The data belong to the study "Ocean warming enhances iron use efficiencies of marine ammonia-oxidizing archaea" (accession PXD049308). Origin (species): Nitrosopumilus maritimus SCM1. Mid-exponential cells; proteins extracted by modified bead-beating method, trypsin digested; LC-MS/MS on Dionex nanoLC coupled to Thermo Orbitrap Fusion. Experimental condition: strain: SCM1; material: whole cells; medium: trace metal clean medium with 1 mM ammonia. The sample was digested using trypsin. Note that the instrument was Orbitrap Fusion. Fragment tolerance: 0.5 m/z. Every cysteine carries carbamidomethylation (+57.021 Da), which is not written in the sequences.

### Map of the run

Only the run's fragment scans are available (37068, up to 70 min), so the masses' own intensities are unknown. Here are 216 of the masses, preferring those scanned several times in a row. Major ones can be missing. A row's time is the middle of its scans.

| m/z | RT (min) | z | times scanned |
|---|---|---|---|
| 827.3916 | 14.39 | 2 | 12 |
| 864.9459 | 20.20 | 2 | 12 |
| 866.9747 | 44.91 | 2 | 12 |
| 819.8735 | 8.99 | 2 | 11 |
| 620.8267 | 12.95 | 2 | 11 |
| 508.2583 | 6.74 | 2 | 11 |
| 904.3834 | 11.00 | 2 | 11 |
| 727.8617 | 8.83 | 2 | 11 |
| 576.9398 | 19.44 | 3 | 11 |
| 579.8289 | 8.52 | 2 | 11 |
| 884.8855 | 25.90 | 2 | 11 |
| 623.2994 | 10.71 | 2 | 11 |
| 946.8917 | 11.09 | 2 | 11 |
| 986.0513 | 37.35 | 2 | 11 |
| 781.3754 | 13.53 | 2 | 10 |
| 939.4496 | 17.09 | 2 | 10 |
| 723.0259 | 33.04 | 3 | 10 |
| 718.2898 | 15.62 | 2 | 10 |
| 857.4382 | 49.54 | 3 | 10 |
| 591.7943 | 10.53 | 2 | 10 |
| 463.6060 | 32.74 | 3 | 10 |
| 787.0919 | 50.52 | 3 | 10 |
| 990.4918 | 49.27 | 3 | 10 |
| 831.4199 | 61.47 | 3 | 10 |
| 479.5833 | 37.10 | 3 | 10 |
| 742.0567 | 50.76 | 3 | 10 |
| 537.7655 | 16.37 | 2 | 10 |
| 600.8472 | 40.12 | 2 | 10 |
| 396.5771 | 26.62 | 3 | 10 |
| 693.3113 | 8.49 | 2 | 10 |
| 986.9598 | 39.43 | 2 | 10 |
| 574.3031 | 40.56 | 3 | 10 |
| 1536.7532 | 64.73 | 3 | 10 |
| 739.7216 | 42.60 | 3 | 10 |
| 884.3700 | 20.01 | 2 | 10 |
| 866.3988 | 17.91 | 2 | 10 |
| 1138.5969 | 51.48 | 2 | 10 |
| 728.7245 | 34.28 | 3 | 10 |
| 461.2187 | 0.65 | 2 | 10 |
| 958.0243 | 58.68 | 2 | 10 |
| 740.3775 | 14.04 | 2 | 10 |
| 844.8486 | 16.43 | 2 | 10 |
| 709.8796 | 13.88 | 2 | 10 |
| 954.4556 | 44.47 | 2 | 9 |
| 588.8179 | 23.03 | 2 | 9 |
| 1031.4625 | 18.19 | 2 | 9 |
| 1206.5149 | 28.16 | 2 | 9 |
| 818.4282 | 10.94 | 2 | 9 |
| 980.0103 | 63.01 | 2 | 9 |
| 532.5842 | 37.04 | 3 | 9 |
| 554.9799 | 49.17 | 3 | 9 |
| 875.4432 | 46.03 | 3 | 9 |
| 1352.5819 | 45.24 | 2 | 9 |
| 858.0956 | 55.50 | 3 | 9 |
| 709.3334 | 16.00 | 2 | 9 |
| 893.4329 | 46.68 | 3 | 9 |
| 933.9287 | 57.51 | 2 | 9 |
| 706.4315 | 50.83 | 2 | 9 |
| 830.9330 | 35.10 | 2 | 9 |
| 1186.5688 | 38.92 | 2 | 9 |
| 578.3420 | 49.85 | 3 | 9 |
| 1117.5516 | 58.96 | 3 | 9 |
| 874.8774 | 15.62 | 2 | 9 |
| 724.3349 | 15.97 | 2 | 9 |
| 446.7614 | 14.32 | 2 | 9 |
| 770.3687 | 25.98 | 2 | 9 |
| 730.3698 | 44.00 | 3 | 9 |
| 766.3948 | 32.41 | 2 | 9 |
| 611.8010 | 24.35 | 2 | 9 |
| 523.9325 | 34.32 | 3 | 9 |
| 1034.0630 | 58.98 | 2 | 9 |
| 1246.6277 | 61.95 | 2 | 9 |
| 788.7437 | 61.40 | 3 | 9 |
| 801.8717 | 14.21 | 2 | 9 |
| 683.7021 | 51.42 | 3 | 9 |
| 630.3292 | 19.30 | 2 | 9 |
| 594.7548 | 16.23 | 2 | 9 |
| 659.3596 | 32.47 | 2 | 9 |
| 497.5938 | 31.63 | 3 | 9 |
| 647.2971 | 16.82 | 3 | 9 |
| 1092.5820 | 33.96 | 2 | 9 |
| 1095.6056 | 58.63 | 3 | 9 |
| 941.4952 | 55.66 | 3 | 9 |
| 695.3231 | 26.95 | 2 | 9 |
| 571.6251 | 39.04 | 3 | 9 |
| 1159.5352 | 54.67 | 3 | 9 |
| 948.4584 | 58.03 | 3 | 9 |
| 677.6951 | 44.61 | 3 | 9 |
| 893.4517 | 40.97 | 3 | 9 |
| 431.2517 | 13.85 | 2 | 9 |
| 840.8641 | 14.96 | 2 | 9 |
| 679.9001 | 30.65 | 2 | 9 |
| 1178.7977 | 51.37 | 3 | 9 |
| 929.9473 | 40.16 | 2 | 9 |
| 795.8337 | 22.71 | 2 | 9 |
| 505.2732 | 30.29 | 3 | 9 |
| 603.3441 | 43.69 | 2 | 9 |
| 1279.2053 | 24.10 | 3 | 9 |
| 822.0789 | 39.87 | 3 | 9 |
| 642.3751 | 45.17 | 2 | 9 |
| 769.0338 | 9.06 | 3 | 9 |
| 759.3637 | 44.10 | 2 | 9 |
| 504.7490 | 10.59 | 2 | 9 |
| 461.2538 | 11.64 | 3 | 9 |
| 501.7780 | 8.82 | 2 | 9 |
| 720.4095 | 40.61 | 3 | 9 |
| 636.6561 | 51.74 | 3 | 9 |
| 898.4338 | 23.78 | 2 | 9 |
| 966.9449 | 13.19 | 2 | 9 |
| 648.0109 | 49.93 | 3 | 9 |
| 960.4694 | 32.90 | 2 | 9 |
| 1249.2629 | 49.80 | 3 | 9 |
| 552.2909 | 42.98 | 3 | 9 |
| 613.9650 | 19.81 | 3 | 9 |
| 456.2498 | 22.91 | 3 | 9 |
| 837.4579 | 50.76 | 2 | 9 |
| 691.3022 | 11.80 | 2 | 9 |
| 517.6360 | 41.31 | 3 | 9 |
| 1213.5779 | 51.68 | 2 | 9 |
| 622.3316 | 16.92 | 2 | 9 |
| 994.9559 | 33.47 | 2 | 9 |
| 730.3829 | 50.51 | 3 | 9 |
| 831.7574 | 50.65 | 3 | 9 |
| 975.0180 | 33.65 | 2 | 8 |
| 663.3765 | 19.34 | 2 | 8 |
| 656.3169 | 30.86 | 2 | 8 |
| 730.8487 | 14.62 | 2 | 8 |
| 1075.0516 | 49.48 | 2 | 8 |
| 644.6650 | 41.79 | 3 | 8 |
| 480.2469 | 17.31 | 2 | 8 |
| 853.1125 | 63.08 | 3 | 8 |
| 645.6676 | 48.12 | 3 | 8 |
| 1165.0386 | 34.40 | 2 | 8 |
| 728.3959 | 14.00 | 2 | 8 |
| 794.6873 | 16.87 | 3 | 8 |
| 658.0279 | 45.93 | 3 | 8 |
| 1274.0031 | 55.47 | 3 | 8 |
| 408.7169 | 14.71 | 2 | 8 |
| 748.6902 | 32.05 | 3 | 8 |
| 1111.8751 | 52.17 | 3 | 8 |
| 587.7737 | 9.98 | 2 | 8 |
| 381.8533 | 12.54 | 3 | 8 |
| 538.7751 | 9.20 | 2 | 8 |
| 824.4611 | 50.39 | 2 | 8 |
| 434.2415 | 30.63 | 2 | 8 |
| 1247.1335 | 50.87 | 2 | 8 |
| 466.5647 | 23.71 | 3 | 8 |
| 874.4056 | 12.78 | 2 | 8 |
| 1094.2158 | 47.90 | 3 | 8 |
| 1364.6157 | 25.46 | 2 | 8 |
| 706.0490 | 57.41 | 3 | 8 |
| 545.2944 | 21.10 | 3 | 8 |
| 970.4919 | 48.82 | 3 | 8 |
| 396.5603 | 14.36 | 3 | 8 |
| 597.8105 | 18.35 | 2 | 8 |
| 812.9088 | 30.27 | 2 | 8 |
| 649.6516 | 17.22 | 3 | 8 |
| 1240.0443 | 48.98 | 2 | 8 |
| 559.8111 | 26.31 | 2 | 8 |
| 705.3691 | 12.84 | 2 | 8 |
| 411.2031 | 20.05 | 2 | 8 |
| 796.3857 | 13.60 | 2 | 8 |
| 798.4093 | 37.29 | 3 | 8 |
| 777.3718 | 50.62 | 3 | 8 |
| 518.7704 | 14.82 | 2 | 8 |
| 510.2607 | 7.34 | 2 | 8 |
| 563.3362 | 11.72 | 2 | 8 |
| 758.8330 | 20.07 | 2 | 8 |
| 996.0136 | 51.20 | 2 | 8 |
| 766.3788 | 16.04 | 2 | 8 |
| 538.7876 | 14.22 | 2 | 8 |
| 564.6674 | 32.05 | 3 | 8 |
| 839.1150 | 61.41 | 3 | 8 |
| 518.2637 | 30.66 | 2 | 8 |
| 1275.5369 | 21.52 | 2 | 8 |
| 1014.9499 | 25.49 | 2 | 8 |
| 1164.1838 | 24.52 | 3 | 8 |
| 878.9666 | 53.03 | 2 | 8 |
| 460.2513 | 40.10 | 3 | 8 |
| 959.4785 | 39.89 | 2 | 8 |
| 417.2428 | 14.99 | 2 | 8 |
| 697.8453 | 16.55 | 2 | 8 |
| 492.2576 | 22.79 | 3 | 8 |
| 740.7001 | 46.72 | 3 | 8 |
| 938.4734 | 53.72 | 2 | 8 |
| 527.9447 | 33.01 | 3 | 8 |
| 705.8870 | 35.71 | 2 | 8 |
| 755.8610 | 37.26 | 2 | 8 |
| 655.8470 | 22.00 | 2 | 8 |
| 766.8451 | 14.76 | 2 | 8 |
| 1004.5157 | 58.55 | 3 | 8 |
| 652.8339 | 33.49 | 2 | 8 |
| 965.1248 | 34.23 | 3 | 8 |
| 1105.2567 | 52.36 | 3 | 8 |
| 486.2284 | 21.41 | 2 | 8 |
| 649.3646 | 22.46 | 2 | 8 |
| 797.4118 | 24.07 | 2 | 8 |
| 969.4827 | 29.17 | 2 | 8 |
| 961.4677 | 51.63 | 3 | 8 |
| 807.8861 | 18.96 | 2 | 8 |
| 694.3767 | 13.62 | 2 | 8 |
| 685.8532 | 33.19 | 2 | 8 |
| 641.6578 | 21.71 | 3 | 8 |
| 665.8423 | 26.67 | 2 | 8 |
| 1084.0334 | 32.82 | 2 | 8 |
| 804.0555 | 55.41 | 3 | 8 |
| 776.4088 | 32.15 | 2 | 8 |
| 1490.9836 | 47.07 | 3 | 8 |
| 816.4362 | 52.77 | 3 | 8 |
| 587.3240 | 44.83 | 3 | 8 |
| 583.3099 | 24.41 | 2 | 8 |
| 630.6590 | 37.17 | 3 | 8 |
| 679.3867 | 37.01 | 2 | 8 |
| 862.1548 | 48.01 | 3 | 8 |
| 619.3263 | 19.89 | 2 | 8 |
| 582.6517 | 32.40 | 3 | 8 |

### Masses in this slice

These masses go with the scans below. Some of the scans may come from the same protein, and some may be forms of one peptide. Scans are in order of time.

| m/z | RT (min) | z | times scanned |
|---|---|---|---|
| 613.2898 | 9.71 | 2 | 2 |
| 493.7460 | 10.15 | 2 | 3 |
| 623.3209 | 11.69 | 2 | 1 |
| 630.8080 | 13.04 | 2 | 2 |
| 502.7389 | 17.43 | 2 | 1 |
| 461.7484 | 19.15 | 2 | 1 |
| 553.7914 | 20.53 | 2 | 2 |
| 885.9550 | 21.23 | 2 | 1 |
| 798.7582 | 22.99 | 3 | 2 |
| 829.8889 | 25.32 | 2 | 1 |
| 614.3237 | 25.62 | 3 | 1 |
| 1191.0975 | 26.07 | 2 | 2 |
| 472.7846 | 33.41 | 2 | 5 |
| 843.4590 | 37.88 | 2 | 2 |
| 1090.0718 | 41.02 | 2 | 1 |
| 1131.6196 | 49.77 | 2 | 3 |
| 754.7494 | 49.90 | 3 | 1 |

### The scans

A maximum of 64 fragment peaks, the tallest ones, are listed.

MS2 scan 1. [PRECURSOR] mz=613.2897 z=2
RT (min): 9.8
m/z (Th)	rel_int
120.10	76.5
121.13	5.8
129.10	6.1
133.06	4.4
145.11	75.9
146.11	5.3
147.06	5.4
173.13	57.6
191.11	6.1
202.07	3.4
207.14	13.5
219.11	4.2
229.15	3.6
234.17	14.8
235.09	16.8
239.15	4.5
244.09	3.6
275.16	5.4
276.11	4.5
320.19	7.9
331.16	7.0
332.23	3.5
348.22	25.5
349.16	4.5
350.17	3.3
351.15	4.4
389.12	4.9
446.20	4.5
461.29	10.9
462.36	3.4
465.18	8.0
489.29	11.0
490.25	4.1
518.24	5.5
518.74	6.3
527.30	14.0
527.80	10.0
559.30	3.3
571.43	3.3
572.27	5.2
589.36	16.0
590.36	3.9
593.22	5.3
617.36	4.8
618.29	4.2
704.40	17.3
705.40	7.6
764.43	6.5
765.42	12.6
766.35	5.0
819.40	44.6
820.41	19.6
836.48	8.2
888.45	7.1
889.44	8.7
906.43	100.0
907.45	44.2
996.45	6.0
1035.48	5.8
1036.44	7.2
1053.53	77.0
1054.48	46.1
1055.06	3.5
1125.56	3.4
Candidate sequences:
#1 TAFSDDQINSK (confident)
Identified fragments:
- 120.10: imm F
- 129.10: y1-H2O
- 145.11: a2
- 147.06: y1
- 173.13: b2
- 234.17: y2
- 320.19: b3
- 331.16: y3-NH3
- 348.22: y3
- 389.12: b4-H2O
- 461.29: y4
- 462.36: y4+i
- 527.30: y9(2+)
- 571.43: y5-H2O
- 572.27: y5-NH3
- 589.36: y5
- 590.36: y5+i
- 704.40: y6
- 705.40: y6+i
- 765.42: b7
- 766.35: b7+i
- 819.40: y7
- 820.41: y7+i
- 888.45: y8-H2O
- 889.44: y8-NH3
- 906.43: y8
- 907.45: y8+i
- 1035.48: y9-H2O
- 1036.44: y9-NH3
- 1053.53: y9
- 1054.48: y9+i

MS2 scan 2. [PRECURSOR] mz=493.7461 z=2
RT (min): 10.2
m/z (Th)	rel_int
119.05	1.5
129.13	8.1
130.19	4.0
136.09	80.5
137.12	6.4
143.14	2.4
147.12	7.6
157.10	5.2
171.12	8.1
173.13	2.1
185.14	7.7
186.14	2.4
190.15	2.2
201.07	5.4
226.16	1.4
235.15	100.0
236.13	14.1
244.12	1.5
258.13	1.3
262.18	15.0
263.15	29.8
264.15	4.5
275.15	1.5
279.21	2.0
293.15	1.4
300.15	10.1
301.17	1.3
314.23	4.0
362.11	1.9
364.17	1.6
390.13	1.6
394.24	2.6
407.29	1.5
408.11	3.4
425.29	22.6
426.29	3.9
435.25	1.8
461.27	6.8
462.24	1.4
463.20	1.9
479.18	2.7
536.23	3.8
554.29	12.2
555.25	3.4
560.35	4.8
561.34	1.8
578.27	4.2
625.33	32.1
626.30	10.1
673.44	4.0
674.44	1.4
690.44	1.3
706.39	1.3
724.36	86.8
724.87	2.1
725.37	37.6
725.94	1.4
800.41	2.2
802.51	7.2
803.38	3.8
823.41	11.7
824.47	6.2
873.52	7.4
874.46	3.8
Candidate sequences:
#1 YVVAEYDK (confident)
Identified fragments:
- 129.13: y1-H2O
- 147.12: y1
- 235.15: a2
- 262.18: y2
- 263.15: b2
- 408.11: y3-NH3
- 425.29: y3
- 426.29: y3+i
- 536.23: y4-H2O
- 554.29: y4
- 555.25: y4+i
- 625.33: y5
- 626.30: y5+i
- 724.36: y6
- 823.41: y7
- 824.47: y7+i

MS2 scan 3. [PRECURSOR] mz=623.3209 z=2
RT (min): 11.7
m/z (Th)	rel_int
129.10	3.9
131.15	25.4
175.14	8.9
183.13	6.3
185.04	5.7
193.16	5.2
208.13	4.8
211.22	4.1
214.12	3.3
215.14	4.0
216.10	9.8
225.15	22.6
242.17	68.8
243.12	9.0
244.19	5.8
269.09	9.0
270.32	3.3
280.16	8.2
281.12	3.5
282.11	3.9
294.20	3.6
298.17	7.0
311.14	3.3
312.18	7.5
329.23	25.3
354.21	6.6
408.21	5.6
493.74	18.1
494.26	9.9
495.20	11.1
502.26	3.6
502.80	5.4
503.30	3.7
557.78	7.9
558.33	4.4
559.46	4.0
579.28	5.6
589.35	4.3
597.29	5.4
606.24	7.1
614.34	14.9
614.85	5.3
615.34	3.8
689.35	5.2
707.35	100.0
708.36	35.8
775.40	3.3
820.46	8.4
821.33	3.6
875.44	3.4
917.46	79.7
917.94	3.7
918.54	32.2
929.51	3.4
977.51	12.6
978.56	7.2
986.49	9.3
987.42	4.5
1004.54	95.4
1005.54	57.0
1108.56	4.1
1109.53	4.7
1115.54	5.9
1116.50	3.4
Candidate sequences:
#1 LQSPIPDSSSSK (confident)
Identified fragments:
- 129.10: y1-H2O
- 214.12: a2
- 216.10: y2-H2O
- 225.15: b2-NH3
- 242.17: b2
- 311.14: b3-H2O
- 312.18: b3-NH3
- 329.23: b3
- 354.21: y7(2+)
- 493.74: y10-H2O(2+)
- 495.20: y5
- 502.80: y10(2+)
- 614.34: precursor-H2O(2+)
- 689.35: y7-H2O
- 707.35: y7
- 708.36: y7+i
- 820.46: y8
- 917.46: y9
- 986.49: y10-H2O
- 1004.54: y10
- 1005.54: y10+i
- 1115.54: y11-NH3
- 1116.50: y11-NH3+i

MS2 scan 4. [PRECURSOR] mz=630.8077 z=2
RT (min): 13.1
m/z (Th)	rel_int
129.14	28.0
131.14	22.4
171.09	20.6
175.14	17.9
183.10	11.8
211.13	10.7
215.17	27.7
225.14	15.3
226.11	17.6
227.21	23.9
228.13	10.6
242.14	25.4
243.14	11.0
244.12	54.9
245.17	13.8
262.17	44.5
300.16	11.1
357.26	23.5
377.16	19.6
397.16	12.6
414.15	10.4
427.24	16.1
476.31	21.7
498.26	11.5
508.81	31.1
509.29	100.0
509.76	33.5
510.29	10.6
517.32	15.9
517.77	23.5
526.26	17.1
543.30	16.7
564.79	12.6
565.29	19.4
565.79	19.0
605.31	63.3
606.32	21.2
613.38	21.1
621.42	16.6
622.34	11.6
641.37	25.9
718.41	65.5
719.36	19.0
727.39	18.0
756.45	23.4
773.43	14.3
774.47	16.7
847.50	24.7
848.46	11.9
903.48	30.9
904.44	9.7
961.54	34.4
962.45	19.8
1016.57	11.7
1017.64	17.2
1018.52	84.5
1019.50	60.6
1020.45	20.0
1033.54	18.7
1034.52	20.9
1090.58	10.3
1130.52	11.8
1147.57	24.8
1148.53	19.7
Candidate sequences:
#1 LGENEIEVDSR (confident)
Identified fragments:
- 171.09: b2
- 175.14: y1
- 262.17: y2
- 300.16: b3
- 377.16: y3
- 397.16: b4-NH3
- 414.15: b4
- 476.31: y4
- 526.26: b5-NH3
- 543.30: b5
- 605.31: y5
- 606.32: y5+i
- 718.41: y6
- 719.36: y6+i
- 847.50: y7
- 848.46: y7+i
- 961.54: y8
- 962.45: y8+i
- 1090.58: y9
- 1130.52: y10-NH3
- 1147.57: y10
- 1148.53: y10+i

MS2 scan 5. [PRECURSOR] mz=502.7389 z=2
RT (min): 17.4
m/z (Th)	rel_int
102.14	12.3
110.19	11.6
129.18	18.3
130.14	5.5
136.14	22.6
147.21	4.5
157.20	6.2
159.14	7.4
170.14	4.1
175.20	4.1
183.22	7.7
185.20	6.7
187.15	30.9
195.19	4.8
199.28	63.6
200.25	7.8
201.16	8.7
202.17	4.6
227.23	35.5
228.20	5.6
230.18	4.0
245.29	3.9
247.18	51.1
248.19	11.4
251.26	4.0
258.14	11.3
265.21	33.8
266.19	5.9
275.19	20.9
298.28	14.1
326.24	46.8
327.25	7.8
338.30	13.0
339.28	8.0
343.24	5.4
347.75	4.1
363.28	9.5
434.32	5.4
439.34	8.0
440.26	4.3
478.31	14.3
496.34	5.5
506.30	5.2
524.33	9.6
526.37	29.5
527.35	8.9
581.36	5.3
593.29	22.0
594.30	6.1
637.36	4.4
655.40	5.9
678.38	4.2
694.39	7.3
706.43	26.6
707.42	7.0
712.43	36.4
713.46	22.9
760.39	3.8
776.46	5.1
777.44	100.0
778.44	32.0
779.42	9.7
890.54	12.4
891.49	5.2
Candidate sequences:
#1 EYGESIHGI (confident)
Identified fragments:
- 102.14: a1
- 110.19: imm H
- 136.14: imm Y
- 265.21: a2
- 275.19: b2-H2O
- 326.24: y3
- 439.34: y4
- 526.37: y5
- 527.35: y5+i
- 637.36: y6-H2O
- 655.40: y6
- 694.39: y7-H2O
- 712.43: y7

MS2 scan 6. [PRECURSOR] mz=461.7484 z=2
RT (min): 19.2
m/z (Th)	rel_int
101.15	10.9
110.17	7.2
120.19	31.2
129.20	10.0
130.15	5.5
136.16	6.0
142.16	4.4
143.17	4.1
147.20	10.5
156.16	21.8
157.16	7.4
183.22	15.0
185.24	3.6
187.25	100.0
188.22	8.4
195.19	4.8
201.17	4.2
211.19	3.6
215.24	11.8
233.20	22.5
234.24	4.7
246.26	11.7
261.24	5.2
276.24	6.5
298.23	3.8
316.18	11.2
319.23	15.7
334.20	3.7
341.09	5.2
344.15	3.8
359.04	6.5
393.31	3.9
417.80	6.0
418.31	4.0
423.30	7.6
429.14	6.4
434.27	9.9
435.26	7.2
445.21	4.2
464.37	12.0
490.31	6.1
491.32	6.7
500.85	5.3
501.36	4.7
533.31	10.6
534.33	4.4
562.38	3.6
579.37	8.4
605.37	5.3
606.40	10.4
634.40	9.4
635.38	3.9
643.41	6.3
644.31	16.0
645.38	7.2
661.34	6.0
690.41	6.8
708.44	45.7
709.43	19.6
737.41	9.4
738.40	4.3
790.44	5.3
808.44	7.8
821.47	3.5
Candidate sequences:
#1 TIEDAFVK (confident)
Identified fragments:
- 120.19: imm F
- 129.20: y1-H2O
- 147.20: y1
- 187.25: a2
- 215.24: b2
- 246.26: y2
- 316.18: a3
- 344.15: b3
- 393.31: y3
- 464.37: y4
- 562.38: y5-NH3
- 579.37: y5
- 690.41: y6-H2O
- 708.44: y6
- 709.43: y6+i
- 821.47: y7

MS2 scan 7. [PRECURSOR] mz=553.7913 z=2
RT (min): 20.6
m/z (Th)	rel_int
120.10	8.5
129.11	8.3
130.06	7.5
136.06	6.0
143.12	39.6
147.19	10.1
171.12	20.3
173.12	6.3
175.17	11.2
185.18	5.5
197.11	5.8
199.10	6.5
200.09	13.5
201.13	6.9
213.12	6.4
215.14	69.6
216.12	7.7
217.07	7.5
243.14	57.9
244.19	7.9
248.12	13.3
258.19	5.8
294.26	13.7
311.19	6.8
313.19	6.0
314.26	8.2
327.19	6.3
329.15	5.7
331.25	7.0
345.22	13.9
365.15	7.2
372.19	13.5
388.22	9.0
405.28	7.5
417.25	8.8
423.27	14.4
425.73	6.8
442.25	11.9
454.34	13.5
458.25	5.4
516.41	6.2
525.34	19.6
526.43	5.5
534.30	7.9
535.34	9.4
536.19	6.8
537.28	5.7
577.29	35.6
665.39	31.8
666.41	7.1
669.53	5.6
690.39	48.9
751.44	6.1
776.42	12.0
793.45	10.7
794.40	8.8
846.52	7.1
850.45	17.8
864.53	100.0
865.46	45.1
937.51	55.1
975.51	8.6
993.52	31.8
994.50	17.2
Candidate sequences:
#1 LEAQIEEFK (confident)
Identified fragments:
- 120.10: imm F
- 129.11: y1-H2O
- 147.19: y1
- 215.14: a2
- 243.14: b2
- 294.26: y2
- 314.26: b3
- 388.22: y6-H2O(2+)
- 405.28: y3-H2O
- 423.27: y3
- 442.25: b4
- 534.30: y4-H2O
- 535.34: y4-NH3
- 665.39: y5
- 776.42: y6-NH3
- 793.45: y6
- 846.52: y7-H2O
- 864.53: y7
- 865.46: y7+i
- 975.51: y8-H2O
- 993.52: y8
- 994.50: y8+i

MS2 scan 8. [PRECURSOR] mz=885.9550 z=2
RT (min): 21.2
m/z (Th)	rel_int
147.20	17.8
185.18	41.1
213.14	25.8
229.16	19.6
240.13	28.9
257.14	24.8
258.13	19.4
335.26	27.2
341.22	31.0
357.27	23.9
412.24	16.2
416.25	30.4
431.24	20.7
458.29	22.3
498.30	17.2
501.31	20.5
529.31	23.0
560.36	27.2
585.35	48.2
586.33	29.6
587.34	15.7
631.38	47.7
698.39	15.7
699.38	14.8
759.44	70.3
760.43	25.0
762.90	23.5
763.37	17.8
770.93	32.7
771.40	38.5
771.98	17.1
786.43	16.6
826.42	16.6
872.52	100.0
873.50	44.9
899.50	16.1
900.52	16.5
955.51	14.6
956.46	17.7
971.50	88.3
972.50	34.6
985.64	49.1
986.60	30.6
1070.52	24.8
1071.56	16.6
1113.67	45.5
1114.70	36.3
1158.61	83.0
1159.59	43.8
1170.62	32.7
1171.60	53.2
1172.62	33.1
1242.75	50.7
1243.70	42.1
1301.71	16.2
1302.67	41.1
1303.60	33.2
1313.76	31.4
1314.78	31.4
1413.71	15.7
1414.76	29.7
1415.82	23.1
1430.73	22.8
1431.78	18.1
Candidate sequences:
#1 VEQTAEQIIQAEQQR (confident)
Identified fragments:
- 229.16: b2
- 357.27: b3
- 431.24: y3
- 458.29: b4
- 501.31: a5
- 529.31: b5
- 560.36: y4
- 631.38: y5
- 759.44: y6
- 760.43: y6+i
- 786.43: b7
- 872.52: y7
- 873.50: y7+i
- 899.50: b8
- 985.64: y8
- 986.60: y8+i
- 1113.67: y9
- 1114.70: y9+i
- 1242.75: y10
- 1243.70: y10+i
- 1313.76: y11
- 1314.78: y11+i
- 1414.76: y12
- 1415.82: y12+i

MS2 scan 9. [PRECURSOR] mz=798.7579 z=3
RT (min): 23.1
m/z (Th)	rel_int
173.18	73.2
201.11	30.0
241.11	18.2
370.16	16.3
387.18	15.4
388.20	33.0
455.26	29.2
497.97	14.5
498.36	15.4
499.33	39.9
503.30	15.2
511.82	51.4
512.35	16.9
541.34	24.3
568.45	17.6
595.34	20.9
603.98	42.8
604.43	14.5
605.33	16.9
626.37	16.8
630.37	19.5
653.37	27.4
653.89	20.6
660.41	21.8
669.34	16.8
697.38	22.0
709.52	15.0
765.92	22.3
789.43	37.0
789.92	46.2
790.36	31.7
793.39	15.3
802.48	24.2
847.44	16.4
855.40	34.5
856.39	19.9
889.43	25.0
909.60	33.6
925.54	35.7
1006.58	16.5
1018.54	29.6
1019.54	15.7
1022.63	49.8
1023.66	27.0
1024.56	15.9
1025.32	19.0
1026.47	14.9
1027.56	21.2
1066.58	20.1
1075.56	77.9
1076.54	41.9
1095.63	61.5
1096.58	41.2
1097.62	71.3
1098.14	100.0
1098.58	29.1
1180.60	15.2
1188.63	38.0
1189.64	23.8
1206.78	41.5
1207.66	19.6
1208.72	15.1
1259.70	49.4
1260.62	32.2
Candidate sequences:
#1 TVNNVRPQIIALGYDQAHQEK (confident)
Identified fragments:
- 173.18: a2
- 201.11: b2
- 455.26: b8(2+)
- 511.82: b9(2+)
- 541.34: y4
- 568.45: b10(2+)
- 603.98: b11(2+)
- 630.37: y11(2+)
- 660.41: b12(2+)
- 855.40: y7
- 856.39: y7+i
- 909.60: b8
- 1018.54: y8
- 1019.54: y8+i
- 1022.63: b9
- 1023.66: b9+i
- 1075.56: y9
- 1076.54: y9+i
- 1097.62: y19(2+)
- 1188.63: y10
- 1189.64: y10+i
- 1206.78: b11
- 1207.66: b11+i
- 1259.70: y11
- 1260.62: y11+i

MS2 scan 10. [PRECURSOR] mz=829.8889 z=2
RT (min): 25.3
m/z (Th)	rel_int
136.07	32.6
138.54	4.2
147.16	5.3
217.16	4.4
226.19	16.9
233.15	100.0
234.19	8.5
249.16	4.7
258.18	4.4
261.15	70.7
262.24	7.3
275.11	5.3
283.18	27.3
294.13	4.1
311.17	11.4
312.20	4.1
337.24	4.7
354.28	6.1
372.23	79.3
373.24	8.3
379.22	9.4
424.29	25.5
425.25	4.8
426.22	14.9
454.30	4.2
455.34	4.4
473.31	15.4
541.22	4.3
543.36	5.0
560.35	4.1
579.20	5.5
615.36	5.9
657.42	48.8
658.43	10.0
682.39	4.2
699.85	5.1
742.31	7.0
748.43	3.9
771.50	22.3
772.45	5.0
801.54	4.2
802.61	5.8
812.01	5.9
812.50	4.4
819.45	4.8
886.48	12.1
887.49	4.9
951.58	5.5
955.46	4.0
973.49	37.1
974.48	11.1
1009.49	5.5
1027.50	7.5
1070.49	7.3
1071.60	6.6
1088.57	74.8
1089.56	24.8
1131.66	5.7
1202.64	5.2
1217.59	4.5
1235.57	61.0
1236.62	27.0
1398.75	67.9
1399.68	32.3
Candidate sequences:
#1 FIYFDSDNPSTPQK (confident)
Identified fragments:
- 136.07: imm Y
- 147.16: y1
- 233.15: a2
- 258.18: y2-NH3
- 261.15: b2
- 275.11: y2
- 354.28: y3-H2O
- 372.23: y3
- 373.24: y3+i
- 424.29: b3
- 425.25: b3+i
- 455.34: y4-H2O
- 473.31: y4
- 560.35: y5
- 657.42: y6
- 658.43: y6+i
- 699.85: y12(2+)
- 771.50: y7
- 772.45: y7+i
- 886.48: y8
- 887.49: y8+i
- 955.46: y9-H2O
- 973.49: y9
- 974.48: y9+i
- 1070.49: y10-H2O
- 1088.57: y10
- 1089.56: y10+i
- 1217.59: y11-H2O
- 1235.57: y11
- 1236.62: y11+i
- 1398.75: y12
- 1399.68: y12+i

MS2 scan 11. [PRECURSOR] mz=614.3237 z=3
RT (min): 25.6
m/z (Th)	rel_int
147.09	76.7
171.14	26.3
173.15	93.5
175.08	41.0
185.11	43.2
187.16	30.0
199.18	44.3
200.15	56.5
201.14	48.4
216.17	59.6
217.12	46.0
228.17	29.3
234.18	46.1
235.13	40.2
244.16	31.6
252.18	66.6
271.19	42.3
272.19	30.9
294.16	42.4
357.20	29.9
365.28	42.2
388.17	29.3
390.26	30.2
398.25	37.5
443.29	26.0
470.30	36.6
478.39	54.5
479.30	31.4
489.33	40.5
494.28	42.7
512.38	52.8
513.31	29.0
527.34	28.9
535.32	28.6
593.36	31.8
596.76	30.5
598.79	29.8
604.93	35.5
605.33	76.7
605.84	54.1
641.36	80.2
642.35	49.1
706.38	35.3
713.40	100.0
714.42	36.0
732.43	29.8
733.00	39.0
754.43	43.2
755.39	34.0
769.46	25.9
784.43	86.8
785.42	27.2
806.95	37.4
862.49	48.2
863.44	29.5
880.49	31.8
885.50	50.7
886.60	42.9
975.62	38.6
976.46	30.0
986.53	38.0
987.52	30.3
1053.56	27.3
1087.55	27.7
Candidate sequences:
#1 NHILYITTTASLDHNK (confident)
Identified fragments:
- 147.09: y1
- 234.18: b2-H2O
- 252.18: b2
- 365.28: b3
- 398.25: y3
- 443.29: y8(2+)
- 478.39: b4
- 513.31: y4
- 535.32: y10-H2O(2+)
- 641.36: b5
- 713.40: y6
- 714.42: y6+i
- 754.43: b6
- 784.43: y7
- 785.42: y7+i
- 885.50: y8
- 986.53: y9
- 987.52: y9+i
- 1087.55: y10

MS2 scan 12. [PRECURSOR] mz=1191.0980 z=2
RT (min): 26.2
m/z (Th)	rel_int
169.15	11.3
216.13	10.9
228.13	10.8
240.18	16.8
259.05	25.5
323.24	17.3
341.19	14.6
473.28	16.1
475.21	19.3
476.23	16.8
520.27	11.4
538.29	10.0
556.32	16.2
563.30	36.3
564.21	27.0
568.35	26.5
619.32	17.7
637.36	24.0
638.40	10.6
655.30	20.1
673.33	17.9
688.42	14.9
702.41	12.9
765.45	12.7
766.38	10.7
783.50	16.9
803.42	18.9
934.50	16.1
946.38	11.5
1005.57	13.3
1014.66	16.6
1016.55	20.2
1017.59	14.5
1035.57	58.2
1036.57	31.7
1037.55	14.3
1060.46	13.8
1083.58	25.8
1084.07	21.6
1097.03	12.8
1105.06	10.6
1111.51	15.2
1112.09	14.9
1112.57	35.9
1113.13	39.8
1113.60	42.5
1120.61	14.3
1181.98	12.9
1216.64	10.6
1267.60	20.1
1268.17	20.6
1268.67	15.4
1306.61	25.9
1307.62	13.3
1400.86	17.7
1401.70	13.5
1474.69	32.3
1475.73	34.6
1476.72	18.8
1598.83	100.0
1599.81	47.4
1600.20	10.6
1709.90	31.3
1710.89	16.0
Candidate sequences:
#1 SQPAATVQPTPEQEDSIAALEAK (possible)
Identified fragments:
- 216.13: b2
- 538.29: b6-H2O
- 556.32: b6
- 637.36: b7-H2O
- 655.30: b7
- 765.45: b8-H2O
- 783.50: b8
- 1060.46: b11-H2O
- 1083.58: y21(2+)
- 1181.98: precursor-H2O(2+)
- 1400.86: y13
- 1401.70: y13+i
- 1598.83: y15
- 1599.81: y15+i
- 1709.90: y16-NH3
- 1710.89: y16-NH3+i

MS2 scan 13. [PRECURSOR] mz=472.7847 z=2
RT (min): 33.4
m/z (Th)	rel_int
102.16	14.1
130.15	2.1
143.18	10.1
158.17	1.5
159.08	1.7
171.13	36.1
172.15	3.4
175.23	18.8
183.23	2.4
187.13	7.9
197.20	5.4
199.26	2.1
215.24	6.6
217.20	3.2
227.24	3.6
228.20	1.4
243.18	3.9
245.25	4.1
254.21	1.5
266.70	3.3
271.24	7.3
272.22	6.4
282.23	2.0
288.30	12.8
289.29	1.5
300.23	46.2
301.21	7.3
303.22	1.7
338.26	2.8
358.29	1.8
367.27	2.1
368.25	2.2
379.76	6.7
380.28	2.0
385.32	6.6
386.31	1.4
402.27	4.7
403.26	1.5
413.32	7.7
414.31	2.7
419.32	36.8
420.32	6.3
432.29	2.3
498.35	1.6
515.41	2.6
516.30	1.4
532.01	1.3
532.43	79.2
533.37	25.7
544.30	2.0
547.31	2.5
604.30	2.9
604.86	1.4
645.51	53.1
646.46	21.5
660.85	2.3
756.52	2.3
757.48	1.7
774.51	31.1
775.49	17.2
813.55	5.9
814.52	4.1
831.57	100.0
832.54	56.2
Candidate sequences:
#1 LGEILMLR (confident)
Identified fragments:
- 143.18: a2
- 171.13: b2
- 175.23: y1
- 266.70: y4(2+)
- 271.24: y2-NH3
- 282.23: b3-H2O
- 288.30: y2
- 300.23: b3
- 385.32: a4
- 402.27: y3-NH3
- 403.26: y3-NH3+i
- 413.32: b4
- 414.31: b4+i
- 419.32: y3
- 420.32: y3+i
- 515.41: y4-NH3
- 532.43: y4
- 533.37: y4+i
- 645.51: y5
- 646.46: y5+i
- 756.52: y6-H2O
- 774.51: y6
- 775.49: y6+i
- 813.55: y7-H2O
- 831.57: y7
- 832.54: y7+i

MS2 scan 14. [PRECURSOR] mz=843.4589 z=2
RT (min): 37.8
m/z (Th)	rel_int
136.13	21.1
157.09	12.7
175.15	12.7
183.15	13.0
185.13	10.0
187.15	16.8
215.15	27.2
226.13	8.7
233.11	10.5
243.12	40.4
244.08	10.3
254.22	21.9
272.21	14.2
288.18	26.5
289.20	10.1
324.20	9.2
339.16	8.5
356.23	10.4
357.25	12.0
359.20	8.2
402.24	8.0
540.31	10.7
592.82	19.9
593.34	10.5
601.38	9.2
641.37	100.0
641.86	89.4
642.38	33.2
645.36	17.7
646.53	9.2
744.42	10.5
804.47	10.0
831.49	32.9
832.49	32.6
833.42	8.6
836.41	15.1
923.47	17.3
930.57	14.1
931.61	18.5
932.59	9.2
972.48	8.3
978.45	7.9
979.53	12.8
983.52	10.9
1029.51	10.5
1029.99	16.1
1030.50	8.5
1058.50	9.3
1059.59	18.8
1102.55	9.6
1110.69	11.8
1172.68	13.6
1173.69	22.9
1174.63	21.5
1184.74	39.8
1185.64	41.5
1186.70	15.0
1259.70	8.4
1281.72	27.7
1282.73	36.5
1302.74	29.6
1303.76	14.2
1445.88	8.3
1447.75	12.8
Candidate sequences:
#1 ISALENQVSVIEDIR (probable)
Identified fragments:
- 157.09: y1-H2O
- 175.15: y1
- 183.15: b2-H2O
- 254.22: b3-H2O
- 272.21: b3
- 288.18: y2
- 357.25: a4
- 645.36: y5
- 646.53: y5+i
- 744.42: y6
- 831.49: y7
- 930.57: y8
- 1058.50: y9
- 1172.68: y10

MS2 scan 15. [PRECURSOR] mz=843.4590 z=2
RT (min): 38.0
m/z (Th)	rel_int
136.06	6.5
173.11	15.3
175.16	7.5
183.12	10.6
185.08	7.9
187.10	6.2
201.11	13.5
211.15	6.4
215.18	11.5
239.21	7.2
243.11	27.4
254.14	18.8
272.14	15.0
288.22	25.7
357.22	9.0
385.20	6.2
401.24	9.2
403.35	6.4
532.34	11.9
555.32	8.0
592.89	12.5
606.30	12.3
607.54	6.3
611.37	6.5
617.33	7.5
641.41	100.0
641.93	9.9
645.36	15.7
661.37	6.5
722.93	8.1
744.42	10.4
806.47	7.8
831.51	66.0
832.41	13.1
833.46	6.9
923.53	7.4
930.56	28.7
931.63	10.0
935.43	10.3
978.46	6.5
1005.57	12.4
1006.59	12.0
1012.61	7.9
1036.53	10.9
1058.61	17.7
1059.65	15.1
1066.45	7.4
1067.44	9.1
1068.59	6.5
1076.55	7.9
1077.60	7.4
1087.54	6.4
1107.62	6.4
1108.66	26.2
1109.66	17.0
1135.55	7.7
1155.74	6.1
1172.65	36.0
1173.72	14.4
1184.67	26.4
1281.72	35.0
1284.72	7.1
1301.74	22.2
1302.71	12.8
The same precursor as scan 14 and at about the same time. Shared peaks include that scan's y1, y2, y5, y6, y7, y8, y9 and y10.
Candidate sequences:
#1 ISALENQVSVIEDIR (confident)
Identified fragments:
- 173.11: a2
- 175.16: y1
- 183.12: b2-H2O
- 201.11: b2
- 254.14: b3-H2O
- 272.14: b3
- 288.22: y2
- 357.22: a4
- 403.35: y3
- 532.34: y4
- 611.37: b6-NH3
- 645.36: y5
- 744.42: y6
- 831.51: y7
- 832.41: y7+i
- 930.56: y8
- 931.63: y8+i
- 1058.61: y9
- 1059.65: y9+i
- 1155.74: y10-NH3
- 1172.65: y10
- 1173.72: y10+i
- 1284.72: y11-NH3
- 1301.74: y11
- 1302.71: y11+i

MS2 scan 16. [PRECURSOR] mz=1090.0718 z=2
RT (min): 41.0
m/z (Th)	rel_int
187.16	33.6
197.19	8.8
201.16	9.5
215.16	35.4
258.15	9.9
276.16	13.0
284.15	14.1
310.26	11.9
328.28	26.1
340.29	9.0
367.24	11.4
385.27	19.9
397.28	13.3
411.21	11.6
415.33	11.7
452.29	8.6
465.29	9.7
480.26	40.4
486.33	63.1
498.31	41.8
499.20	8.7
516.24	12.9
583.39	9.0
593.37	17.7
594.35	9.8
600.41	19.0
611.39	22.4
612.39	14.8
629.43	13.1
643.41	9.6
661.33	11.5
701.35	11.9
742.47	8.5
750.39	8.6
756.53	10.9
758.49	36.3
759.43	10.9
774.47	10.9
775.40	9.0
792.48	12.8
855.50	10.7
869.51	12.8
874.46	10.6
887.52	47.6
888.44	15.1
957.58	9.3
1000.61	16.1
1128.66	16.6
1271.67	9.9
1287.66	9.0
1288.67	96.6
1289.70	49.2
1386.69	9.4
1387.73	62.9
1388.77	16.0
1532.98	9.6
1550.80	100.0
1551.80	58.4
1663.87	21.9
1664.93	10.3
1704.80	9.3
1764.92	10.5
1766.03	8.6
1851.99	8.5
Candidate sequences:
#1 TILSTIYVCQIEGTNPIEK (confident)
Identified fragments:
- 187.16: a2
- 197.19: b2-H2O
- 215.16: b2
- 258.15: y2-H2O
- 276.16: y2
- 310.26: b3-H2O
- 328.28: b3
- 397.28: b4-H2O
- 415.33: b4
- 486.33: y4
- 498.31: b5-H2O
- 499.20: b5-H2O+i
- 516.24: b5
- 583.39: y5-NH3
- 600.41: y5
- 611.39: b6-H2O
- 629.43: b6
- 701.35: y6
- 758.49: y7
- 759.43: y7+i
- 774.47: b7-H2O
- 792.48: b7
- 869.51: y8-H2O
- 887.52: y8
- 888.44: y8+i
- 1000.61: y9
- 1128.66: y10
- 1271.67: y11-NH3
- 1288.67: y11
- 1289.70: y11+i
- 1387.73: y12
- 1388.77: y12+i
- 1550.80: y13
- 1551.80: y13+i
- 1663.87: y14
- 1664.93: y14+i
- 1764.92: y15
- 1766.03: y15+i
- 1851.99: y16

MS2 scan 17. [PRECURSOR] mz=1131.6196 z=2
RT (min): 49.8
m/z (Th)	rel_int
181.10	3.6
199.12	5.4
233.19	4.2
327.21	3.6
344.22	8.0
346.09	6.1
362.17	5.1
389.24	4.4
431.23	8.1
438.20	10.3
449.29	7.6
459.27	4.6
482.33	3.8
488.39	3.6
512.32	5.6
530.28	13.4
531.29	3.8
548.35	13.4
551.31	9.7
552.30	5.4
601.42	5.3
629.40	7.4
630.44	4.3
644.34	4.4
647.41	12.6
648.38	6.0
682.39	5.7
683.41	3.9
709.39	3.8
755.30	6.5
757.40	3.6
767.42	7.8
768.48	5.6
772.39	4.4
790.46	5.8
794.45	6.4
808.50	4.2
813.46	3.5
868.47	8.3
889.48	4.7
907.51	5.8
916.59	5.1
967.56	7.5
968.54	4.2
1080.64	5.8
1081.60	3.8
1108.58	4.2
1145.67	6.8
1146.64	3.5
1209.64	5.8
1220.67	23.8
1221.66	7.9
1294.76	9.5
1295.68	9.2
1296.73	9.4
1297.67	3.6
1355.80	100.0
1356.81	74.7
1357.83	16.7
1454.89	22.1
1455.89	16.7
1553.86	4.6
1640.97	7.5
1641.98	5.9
Candidate sequences:
#1 FLPTYSVVPLGGDVSEIVLEK (confident)
Identified fragments:
- 233.19: a2
- 389.24: y3
- 431.23: a4
- 459.27: b4
- 488.39: y4
- 601.42: y5
- 709.39: b6
- 790.46: b7-H2O
- 808.50: b7
- 889.48: b8-H2O
- 907.51: b8
- 916.59: y8
- 1145.67: y11
- 1146.64: y11+i
- 1355.80: y13
- 1356.81: y13+i
- 1454.89: y14
- 1455.89: y14+i
- 1553.86: y15
- 1640.97: y16
- 1641.98: y16+i

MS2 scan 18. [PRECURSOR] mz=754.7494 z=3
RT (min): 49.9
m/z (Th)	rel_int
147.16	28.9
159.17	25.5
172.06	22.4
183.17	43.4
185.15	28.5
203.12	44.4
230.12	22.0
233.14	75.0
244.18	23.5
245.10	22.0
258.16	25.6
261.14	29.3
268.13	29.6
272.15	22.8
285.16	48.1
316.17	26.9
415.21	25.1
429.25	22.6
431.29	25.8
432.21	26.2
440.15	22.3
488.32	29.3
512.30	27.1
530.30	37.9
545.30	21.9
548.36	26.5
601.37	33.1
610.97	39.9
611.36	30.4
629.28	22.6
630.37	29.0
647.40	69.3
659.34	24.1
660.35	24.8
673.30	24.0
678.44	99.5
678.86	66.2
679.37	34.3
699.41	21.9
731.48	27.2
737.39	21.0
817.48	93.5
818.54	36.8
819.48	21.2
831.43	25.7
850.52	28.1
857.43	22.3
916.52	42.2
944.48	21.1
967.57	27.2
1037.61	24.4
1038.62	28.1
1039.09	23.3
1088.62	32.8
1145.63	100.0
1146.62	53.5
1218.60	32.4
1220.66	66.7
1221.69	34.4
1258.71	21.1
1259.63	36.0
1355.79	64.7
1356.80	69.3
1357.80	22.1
Same neutral mass as scan 17, in a different charge state and at about the same time. Recurring here: scan 17's y4, y5, y8, y11 and y13.
Candidate sequences:
#1 FLPTYSVVPLGGDVSEIVLEK (confident)
Identified fragments:
- 147.16: y1
- 230.12: b4(2+)
- 233.14: a2
- 258.16: y2-H2O
- 261.14: b2
- 431.29: a4
- 488.32: y4
- 545.30: y10(2+)
- 601.37: y5
- 678.44: y13(2+)
- 817.48: y7
- 818.54: y7+i
- 831.43: b16(2+)
- 916.52: y8
- 1088.62: y10
- 1145.63: y11
- 1146.62: y11+i
- 1258.71: y12
- 1355.79: y13

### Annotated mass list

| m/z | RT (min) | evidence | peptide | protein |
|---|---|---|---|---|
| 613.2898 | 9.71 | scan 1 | TAFSDDQINSK | Cytidyltransferase-related domain (A9A1L5) |
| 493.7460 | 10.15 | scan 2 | YVVAEYDK | Roadblock/LAMTOR2 domain-containing protein (A9A1X1) |
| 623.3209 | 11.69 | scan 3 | LQSPIPDSSSSK | Cytidyltransferase-related domain (A9A1L5) |
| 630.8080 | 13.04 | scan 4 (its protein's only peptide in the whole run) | LGENEIEVDSR | Uncharacterized protein (A9A2W2) (rests on one peptide) |
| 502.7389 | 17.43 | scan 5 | EYGESIHGI | Cytidyltransferase-related domain (A9A1L5) |
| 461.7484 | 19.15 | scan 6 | TIEDAFVK | Uncharacterized protein (A9A4J2) |
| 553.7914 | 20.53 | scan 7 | LEAQIEEFK | Uncharacterized protein (A9A4J2) |
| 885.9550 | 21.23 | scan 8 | VEQTAEQIIQAEQQR | Uncharacterized protein (A9A4J2) |
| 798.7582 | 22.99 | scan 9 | TVNNVRPQIIALGYDQAHQEK | Cytidyltransferase-related domain (A9A1L5) |
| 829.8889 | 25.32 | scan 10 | FIYFDSDNPSTPQK | Uncharacterized protein (A9A4J2) |
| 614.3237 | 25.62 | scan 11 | NHILYITTTASLDHNK | Roadblock/LAMTOR2 domain-containing protein (A9A1X1) |
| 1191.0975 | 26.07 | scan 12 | SQPAATVQPTPEQEDSIAALEAK (uncertain) | Uncharacterized protein (A9A4J2), if the peptide is right |
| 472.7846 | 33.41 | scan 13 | LGEILMLR | rps28e |
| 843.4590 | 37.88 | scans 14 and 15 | ISALENQVSVIEDIR | Uncharacterized protein (A9A4J2) |
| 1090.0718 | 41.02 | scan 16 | TILSTIYVCQIEGTNPIEK | Cytidyltransferase-related domain (A9A1L5) |
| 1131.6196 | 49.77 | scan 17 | FLPTYSVVPLGGDVSEIVLEK | Uncharacterized protein (A9A4J2) |
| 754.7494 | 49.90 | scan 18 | FLPTYSVVPLGGDVSEIVLEK | Uncharacterized protein (A9A4J2) |

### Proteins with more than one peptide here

- Scans 1, 3, 5, 9 and 16: 5 peptides of Cytidyltransferase-related domain (Nmar_1298, A9A1L5). These scans cover residues 8-26, 31-41, 145-165, 183-194 and 198-206 of its 206 residues.
- Scans 2 and 11: 2 peptides of Roadblock/LAMTOR2 domain-containing protein (Nmar_0196, A9A1X1). These scans cover residues 73-80 and 91-106 of its 115 residues.
- Scans 6, 7, 8, 10, 14, 15, 17 and 18: 6 peptides of Uncharacterized protein (Nmar_1074, A9A4J2). These scans cover residues 32-52, 67-81, 88-102, 119-127, 335-348 and 371-378 of its 389 residues. Scan 12 may belong here too.